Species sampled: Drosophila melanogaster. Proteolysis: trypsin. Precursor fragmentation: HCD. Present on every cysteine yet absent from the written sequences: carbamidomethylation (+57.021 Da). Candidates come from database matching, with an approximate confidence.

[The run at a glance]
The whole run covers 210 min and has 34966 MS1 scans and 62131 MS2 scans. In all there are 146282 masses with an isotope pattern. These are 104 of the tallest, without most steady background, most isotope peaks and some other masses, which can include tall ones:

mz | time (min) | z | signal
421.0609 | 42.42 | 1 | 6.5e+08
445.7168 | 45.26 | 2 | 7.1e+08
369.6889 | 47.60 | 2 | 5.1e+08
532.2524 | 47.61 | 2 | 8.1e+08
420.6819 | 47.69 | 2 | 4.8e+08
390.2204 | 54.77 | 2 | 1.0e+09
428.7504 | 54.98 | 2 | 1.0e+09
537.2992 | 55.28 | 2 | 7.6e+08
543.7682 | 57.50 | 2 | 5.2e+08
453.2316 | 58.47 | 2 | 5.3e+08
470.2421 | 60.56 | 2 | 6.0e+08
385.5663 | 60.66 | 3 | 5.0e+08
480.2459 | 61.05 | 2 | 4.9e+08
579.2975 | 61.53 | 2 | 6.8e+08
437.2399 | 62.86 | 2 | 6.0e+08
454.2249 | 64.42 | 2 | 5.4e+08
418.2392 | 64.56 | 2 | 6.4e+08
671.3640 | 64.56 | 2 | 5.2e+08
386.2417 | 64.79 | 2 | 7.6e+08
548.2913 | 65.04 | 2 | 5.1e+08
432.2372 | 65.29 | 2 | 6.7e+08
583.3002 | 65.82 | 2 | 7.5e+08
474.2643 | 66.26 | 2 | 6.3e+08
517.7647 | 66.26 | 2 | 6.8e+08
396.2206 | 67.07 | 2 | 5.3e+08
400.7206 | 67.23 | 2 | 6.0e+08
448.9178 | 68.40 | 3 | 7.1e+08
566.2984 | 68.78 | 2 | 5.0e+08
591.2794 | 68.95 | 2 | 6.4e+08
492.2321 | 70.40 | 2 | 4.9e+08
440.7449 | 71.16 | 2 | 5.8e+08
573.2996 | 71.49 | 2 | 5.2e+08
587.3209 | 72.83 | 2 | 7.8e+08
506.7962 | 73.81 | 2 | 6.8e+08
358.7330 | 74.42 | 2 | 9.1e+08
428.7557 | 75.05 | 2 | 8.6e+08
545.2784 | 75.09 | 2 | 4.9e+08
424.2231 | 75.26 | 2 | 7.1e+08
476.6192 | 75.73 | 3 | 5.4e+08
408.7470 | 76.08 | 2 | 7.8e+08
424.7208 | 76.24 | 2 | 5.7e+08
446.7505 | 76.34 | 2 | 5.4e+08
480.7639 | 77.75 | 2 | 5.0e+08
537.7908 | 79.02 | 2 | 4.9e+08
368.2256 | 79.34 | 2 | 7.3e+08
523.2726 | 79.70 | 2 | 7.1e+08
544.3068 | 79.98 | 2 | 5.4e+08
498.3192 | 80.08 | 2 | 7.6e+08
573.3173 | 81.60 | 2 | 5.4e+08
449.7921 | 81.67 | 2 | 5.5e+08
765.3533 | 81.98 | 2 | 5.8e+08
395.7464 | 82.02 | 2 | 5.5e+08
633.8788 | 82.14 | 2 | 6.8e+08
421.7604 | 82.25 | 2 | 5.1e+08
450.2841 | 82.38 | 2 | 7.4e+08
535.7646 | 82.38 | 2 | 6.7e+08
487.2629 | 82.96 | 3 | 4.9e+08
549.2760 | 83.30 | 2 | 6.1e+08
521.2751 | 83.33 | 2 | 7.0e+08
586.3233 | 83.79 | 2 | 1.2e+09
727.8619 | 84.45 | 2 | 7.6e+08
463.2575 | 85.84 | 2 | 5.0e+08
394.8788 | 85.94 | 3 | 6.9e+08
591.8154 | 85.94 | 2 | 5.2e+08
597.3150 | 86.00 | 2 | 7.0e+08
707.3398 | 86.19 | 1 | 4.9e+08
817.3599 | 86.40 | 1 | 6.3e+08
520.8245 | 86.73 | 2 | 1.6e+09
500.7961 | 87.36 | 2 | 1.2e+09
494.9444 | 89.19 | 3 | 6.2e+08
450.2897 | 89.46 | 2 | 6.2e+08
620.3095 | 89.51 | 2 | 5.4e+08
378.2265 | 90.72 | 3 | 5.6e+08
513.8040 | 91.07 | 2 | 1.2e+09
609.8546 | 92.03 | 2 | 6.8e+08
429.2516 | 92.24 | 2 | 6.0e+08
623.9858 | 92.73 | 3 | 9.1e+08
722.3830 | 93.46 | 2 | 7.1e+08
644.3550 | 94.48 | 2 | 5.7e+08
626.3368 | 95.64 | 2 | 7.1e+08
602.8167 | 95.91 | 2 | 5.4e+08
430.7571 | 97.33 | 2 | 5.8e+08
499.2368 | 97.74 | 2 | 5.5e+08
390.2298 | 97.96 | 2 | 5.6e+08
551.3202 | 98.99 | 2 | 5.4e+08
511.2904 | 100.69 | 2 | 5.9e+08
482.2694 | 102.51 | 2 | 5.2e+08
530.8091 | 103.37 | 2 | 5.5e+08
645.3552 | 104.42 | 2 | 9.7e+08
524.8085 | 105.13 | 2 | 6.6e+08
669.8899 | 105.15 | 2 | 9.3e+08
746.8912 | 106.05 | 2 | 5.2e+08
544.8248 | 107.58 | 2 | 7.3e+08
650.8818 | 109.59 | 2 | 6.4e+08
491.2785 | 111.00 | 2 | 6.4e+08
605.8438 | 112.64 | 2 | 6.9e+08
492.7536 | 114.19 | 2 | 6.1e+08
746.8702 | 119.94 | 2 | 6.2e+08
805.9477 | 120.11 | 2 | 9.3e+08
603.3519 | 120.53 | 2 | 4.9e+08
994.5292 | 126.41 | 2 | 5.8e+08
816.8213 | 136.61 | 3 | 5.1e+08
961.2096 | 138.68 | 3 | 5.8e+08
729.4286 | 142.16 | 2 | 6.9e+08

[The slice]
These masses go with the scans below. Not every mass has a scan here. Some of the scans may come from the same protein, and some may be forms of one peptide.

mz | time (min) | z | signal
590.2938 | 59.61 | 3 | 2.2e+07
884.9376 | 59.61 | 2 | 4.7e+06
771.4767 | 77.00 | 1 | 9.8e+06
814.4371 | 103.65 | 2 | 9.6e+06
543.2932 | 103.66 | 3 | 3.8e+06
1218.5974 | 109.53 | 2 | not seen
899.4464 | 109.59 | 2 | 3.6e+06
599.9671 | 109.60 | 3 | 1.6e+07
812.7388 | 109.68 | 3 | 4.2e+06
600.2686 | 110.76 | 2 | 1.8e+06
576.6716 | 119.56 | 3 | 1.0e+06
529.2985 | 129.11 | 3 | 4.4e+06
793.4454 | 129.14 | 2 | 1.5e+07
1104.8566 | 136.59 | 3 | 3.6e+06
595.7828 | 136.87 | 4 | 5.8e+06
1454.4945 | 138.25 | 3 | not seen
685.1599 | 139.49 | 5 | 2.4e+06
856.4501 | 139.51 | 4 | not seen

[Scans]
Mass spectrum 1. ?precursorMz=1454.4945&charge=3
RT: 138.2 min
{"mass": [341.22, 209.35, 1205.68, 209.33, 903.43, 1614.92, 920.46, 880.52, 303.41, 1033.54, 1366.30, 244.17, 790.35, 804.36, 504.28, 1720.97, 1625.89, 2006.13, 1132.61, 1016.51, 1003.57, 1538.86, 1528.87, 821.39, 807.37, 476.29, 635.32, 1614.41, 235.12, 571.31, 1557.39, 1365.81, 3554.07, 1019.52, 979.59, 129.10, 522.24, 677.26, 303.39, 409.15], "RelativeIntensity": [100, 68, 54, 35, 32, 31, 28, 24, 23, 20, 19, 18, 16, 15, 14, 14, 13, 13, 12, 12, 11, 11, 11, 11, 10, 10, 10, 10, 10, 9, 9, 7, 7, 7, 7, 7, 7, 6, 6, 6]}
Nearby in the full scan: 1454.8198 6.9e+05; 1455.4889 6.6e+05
Match: none found

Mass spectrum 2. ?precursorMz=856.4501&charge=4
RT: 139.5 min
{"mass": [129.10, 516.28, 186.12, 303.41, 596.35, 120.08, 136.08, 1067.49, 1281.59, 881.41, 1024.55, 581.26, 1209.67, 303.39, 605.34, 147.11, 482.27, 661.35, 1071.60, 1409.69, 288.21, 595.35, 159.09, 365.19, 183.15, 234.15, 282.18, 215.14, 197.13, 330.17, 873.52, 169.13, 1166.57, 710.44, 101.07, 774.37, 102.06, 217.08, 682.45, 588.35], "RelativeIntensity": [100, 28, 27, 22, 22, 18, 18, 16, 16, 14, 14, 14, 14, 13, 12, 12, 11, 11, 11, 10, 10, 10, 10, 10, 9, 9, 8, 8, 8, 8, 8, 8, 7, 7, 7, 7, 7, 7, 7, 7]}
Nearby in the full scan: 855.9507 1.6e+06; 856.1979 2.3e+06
Match: GKGAVLRPSLDDPVTIEYVKDVWSNVTDMSK as its M+3 isotope
P(correct): 0.90
From: Peroxisomal multifunctional enzyme type 2 (Mfe2, Q9VXJ0)
Peak labels:
y1	147.11
y2	234.15
y3	365.19
y5	581.26
y8	881.41
y9	1067.49
y10	1166.57
y11	1281.59
y12	1409.69
b2	186.12
b7	682.45
b12	1209.67
b12(2+)	605.34
y1-H2O	129.10
imm. E	102.06
imm. Y	136.08
imm. W	159.09

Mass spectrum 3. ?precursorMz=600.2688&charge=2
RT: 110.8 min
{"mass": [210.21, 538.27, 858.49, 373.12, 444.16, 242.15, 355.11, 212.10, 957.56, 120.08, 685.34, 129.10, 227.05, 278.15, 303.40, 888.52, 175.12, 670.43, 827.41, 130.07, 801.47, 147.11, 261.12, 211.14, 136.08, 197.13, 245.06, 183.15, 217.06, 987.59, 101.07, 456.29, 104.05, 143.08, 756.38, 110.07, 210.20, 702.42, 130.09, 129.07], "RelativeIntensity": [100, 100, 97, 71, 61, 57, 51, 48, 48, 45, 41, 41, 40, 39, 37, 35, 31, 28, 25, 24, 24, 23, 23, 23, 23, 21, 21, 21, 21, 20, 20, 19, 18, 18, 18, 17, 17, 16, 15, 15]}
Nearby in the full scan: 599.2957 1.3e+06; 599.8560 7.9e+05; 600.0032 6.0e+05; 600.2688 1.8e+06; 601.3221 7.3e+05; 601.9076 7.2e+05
Match: no confident match

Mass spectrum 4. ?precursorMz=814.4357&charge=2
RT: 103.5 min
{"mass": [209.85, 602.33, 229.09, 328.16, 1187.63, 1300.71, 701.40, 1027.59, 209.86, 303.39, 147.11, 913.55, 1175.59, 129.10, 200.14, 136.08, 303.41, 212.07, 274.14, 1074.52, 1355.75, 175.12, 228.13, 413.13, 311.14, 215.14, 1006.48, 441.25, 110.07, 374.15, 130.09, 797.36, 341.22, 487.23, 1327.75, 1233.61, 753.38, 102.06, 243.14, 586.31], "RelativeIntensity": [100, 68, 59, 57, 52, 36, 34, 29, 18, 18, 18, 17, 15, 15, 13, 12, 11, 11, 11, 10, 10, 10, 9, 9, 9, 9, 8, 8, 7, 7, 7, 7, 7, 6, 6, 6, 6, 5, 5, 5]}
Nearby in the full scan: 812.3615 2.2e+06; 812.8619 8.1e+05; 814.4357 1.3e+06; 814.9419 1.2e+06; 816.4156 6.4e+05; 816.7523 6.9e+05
Match: NNVLCNVIVPTAASR
P(correct): 0.99
From: Peroxisomal multifunctional enzyme type 2 (Mfe2, Q9VXJ0)
Peak labels:
y1	175.12
y6	602.33
y7	701.40
y9	913.55
y10	1027.59
y11	1187.63
y12	1300.71
b2	229.09
b3	328.16
b4	441.25
b2-NH3	212.07
b3-NH3	311.14
b7-NH3	797.36
int CNV	374.15
int NVLC	487.23

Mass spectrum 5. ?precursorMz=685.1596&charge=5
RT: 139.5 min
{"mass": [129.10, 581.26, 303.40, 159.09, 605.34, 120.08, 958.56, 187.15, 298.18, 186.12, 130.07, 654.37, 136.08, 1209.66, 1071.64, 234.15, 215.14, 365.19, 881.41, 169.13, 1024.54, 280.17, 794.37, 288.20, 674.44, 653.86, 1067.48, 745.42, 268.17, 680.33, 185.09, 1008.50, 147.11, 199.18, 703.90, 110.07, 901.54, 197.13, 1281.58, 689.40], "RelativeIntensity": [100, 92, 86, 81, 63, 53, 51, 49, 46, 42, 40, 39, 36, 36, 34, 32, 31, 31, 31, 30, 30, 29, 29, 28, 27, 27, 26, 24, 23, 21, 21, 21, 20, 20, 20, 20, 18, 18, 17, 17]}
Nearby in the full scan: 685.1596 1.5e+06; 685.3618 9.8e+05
Match: GKGAVLRPSLDDPVTIEYVKDVWSNVTDMSK as its M+2 isotope
P(correct): 0.90
From: Peroxisomal multifunctional enzyme type 2 (Mfe2, Q9VXJ0)
Peak labels:
y1	147.11
y2	234.15
y3	365.19
y5	581.26
y6	680.33
y7	794.37
y8	881.41
y9	1067.48
y11	1281.58
b2	186.12
b12	1209.66
b12(2+)	605.34
b13(2+)	653.86
y1-H2O	129.10
int PSL-H2O	280.17
int PSL	298.18
imm. Y	136.08
imm. W	159.09
b13(2+) M+1	654.37

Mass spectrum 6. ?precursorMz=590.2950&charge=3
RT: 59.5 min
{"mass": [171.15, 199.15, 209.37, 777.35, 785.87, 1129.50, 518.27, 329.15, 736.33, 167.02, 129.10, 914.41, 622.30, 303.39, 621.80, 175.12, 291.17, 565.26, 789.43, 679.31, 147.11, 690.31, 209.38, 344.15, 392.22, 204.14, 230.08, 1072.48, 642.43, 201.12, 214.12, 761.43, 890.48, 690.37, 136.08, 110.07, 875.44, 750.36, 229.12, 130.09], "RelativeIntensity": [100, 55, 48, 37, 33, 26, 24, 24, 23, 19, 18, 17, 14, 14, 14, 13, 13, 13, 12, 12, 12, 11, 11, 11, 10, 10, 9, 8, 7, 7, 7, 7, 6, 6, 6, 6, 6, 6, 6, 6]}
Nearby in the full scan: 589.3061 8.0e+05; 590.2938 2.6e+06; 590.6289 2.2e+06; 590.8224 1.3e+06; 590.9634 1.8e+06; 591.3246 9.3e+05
Match: VVVNDLGGTHSGDGASQR
P(correct): 0.99
From: Peroxisomal multifunctional enzyme type 2 (Mfe2, Q9VXJ0)
Peak labels:
y1	175.12
y5	518.27
y8	777.35
y9	914.41
y11	1072.48
y12	1129.50
y12(2+)	565.26
y13(2+)	621.80
y14(2+)	679.31
y15(2+)	736.33
y16(2+)	785.87
b2	199.15
a2	171.15
int DL-CO	201.12
int VN	214.12
int DL	229.12
int ND	230.08
int VND	329.15
imm. H	110.07
y13(2+) M+1	622.30
Apparently also in the isolation window: RVSEAFVTSGK (2+), giving y1 147.11, y2 204.14, y3 291.17, y4 392.22, b7 789.43, b8 890.48

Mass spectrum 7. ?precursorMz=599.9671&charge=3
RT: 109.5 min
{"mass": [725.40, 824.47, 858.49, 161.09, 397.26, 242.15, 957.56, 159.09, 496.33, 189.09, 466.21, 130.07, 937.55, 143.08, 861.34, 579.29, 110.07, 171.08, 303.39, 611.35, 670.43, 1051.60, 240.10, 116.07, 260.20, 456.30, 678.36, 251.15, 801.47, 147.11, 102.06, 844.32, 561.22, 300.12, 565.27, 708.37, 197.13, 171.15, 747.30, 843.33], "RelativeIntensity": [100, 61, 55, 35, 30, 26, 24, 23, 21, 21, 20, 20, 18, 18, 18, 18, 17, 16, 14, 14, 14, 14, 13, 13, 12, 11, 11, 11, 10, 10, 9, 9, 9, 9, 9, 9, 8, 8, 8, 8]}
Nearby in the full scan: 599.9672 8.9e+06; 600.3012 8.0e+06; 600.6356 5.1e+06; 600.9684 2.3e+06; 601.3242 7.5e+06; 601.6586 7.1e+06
Match: TSEQDWNLVNDVHLK
P(correct): 0.99
From: Peroxisomal multifunctional enzyme type 2 (Mfe2, Q9VXJ0)
Peak labels:
y1	147.11
y2	260.20
y3	397.26
y4	496.33
y5	611.35
y6	725.40
y7	824.47
y8	937.55
y9	1051.60
b2	189.09
b5	561.22
b6	747.30
b7	861.34
y6-NH3	708.37
b2-H2O	171.08
b3-H2O	300.12
b7-H2O	843.33
b7-NH3	844.32
a2	161.09
int HL	251.15
int NDVH	466.21
imm. E	102.06
imm. H	110.07
imm. W	159.09

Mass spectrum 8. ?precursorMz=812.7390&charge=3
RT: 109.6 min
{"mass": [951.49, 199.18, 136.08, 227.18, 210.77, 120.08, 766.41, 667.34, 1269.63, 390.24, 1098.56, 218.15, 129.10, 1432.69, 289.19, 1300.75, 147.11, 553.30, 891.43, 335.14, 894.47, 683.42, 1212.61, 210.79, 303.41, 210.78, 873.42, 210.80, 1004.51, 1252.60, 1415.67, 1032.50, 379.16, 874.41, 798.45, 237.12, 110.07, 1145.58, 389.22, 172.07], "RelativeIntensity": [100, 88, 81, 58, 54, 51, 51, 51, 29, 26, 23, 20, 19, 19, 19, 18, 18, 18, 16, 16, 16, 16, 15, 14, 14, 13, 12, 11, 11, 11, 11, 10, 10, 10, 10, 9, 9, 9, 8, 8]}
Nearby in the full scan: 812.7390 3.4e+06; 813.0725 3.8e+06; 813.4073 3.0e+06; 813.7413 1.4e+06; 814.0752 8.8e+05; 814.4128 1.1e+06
Match: IIMTSSNSGIYGNFGQVNYTAAK
P(correct): 0.99
From: Peroxisomal multifunctional enzyme type 2 (Mfe2, Q9VXJ0)
Peak labels:
y1	147.11
y2	218.15
y3	289.19
y4	390.24
y5	553.30
y6	667.34
y7	766.41
y8	894.47
y9	951.49
y10	1098.56
y11	1212.61
y12	1269.63
y13	1432.69
b2	227.18
b9	891.43
b10	1004.51
y1-H2O	129.10
y12-NH3	1252.60
y13-NH3	1415.67
b9-H2O	873.42
b9-NH3	874.41
a2	199.18
int GN	172.07
int YGN	335.14
int NYT	379.16
imm. F	120.08
imm. Y	136.08

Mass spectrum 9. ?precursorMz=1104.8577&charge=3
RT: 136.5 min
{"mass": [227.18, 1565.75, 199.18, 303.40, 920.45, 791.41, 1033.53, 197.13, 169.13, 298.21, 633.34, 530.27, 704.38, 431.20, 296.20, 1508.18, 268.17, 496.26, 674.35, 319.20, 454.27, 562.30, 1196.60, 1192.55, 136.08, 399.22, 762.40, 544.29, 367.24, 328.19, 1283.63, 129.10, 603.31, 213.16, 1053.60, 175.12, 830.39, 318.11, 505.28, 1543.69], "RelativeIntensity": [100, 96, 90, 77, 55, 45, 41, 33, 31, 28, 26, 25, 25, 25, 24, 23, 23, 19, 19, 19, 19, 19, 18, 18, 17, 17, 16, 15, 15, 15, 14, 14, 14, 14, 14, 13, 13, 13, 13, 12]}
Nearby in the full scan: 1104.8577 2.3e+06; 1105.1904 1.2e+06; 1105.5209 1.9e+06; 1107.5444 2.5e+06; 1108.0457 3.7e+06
Match: LIAPVVAYLCHESCEDNGSYIESAAGWATK as its M+1 isotope
P(correct): 0.45
Alternatives: LIAPVVAYLCHESCEDN[Deamidated]GSYIESAAGWATK 0.40
A deamidated peptide is hard to tell from a heavier isotope of the unmodified one.
From: Peroxisomal multifunctional enzyme type 2 (Mfe2, Q9VXJ0)
Peak labels (top candidate):
y3	319.20
y4	505.28
y5	562.30
y6	633.34
y7	704.38
y8	791.41
y9	920.45
y10	1033.53
y11	1196.60
y12	1283.63
b2	227.18
b3	298.21
y1-H2O	129.10
y5-H2O	544.29
a2	199.18
int PV-CO	169.13
int PV	197.13
int APV	268.17
int PVV	296.20
int APVV	367.24
imm. Y	136.08

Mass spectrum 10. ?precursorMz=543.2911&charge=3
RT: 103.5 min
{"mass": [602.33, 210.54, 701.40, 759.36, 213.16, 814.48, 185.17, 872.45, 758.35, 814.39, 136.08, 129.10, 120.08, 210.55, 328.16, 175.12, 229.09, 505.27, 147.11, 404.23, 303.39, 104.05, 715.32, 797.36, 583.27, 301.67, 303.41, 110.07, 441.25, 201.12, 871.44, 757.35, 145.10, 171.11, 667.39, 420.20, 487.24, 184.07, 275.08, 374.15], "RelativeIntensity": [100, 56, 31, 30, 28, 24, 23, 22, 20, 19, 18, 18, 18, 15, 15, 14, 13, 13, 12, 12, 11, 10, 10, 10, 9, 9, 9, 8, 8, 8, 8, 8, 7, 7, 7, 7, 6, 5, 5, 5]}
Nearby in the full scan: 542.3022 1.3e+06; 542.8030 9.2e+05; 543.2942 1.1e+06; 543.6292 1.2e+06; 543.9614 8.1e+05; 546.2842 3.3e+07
Same neutral mass as scan 4, at another charge and at about the same time. The peaks in common include that scan's b2, b3, b4, y1, y6 and y7.
Match: NNVLCNVIVPTAASR
P(correct): 0.99
From: Peroxisomal multifunctional enzyme type 2 (Mfe2, Q9VXJ0)
Peak labels:
y1	175.12
y4	404.23
y5	505.27
y6	602.33
y6(2+)	301.67
y7	701.40
y8	814.48
b2	229.09
b3	328.16
b4	441.25
b6	715.32
b7	814.39
b5-H2O	583.27
b7-NH3	797.36
int VL-CO	185.17
int VL	213.16
int CN	275.08
int CNV	374.15
int NVLC	487.24

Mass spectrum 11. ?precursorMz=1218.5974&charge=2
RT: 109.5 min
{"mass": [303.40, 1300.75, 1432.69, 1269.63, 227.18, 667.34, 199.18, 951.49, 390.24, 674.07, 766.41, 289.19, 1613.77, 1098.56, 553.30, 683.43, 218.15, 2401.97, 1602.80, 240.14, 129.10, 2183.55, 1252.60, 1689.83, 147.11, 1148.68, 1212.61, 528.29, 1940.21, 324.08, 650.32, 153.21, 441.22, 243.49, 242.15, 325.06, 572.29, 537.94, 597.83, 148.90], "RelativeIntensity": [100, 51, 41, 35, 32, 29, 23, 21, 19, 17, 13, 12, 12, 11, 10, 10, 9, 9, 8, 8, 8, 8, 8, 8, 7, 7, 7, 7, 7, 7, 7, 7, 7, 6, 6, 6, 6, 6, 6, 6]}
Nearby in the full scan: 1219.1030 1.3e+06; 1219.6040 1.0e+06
The same neutral mass as scan 8, at another charge and at about the same time. Shared peaks include that scan's y5, y6, y7, y9, y10, y11, y12 and y13.
Match: IIMTSSNSGIYGNFGQVNYTAAK
P(correct): 0.99
From: Peroxisomal multifunctional enzyme type 2 (Mfe2, Q9VXJ0)
Peak labels:
y1	147.11
y2	218.15
y3	289.19
y4	390.24
y5	553.30
y6	667.34
y7	766.41
y9	951.49
y10	1098.56
y11	1212.61
y12	1269.63
y13	1432.69
y15	1602.80
y16	1689.83
b2	227.18
y1-H2O	129.10
y6-NH3	650.32
y12-NH3	1252.60
b5-H2O	528.29
a2	199.18

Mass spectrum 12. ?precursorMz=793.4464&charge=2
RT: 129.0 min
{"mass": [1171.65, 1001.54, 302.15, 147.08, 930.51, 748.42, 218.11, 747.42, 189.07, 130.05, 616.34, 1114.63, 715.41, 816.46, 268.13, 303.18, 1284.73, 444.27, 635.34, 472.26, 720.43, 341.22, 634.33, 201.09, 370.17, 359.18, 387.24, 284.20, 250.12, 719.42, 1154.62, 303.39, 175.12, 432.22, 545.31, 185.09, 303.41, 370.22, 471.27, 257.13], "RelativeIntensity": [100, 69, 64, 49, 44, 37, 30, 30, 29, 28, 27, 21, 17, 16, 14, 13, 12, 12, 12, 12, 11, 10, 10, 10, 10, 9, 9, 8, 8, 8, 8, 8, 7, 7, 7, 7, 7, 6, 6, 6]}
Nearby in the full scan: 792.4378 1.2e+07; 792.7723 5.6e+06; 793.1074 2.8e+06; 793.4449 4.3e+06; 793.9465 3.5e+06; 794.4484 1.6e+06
Match: MGLIGLANTVAIEGAR
P(correct): 0.99
From: Peroxisomal multifunctional enzyme type 2 (Mfe2, Q9VXJ0)
Peak labels:
y1	175.12
y3	303.18
y4	432.22
y5	545.31
y6	616.34
y7	715.41
y8	816.46
y9	930.51
y10	1001.54
y11	1114.63
y12	1171.65
y13	1284.73
b2	189.07
b3	302.15
b5	472.26
y12-NH3	1154.62
a5	444.27
int GLI	284.20
int GLIG	341.22

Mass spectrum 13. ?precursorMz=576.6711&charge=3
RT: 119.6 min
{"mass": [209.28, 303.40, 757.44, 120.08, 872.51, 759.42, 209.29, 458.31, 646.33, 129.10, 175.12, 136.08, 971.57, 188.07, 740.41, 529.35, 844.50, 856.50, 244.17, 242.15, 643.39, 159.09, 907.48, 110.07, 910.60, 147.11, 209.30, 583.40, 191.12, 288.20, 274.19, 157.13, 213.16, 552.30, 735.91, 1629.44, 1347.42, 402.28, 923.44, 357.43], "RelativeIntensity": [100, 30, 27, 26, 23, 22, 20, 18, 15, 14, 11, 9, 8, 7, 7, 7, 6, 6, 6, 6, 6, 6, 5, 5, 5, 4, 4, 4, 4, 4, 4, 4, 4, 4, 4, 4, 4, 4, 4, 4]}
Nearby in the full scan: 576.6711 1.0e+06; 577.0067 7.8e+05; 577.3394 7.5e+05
Match: AFGRVDILVNNAGILR
P(correct): 0.99
From: Peroxisomal multifunctional enzyme type 2 (Mfe2, Q9VXJ0)
Peak labels:
y1	175.12
y2	288.20
y4	458.31
y5	529.35
y6	643.39
y7	757.44
y8	856.50
b6	646.33
b7	759.42
b8	872.51
b9	971.57
y7-NH3	740.41
a2	191.12
a8	844.50
int LV	213.16
int AGI	242.15
imm. F	120.08

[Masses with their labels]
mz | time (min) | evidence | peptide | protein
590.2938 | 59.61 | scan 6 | VVVNDLGGTHSGDGASQR | Mfe2
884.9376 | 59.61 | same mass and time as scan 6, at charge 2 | VVVNDLGGTHSGDGASQR | Mfe2
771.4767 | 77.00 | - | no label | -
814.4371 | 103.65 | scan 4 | NNVLCNVIVPTAASR | Mfe2
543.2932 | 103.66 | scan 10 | NNVLCNVIVPTAASR | Mfe2
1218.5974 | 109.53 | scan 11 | IIMTSSNSGIYGNFGQVNYTAAK | Mfe2
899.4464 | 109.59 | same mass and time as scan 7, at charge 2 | TSEQDWNLVNDVHLK | Mfe2
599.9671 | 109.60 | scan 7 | TSEQDWNLVNDVHLK | Mfe2
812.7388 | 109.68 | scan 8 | IIMTSSNSGIYGNFGQVNYTAAK | Mfe2
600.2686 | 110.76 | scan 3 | no label | -
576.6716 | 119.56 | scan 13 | AFGRVDILVNNAGILR | Mfe2
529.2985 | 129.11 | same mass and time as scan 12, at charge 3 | MGLIGLANTVAIEGAR | Mfe2
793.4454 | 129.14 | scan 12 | MGLIGLANTVAIEGAR | Mfe2
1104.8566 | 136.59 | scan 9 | LIAPVVAYLCHESCEDNGSYIESAAGWATK as its M+1 isotope (uncertain) | Mfe2
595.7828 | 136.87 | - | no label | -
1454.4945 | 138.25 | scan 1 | no label | -
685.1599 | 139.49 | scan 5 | GKGAVLRPSLDDPVTIEYVKDVWSNVTDMSK as its M+2 isotope | Mfe2
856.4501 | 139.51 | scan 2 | GKGAVLRPSLDDPVTIEYVKDVWSNVTDMSK as its M+3 isotope | Mfe2

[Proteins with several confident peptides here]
- Scans 2, 4, 5, 6, 7, 8, 9, 10, 11, 12 and 13: 8 peptides of Peroxisomal multifunctional enzyme type 2 (Mfe2, Q9VXJ0). These scans cover residues 39-56, 92-107, 114-128, 149-202, 220-249 and 255-285 of its 598 residues.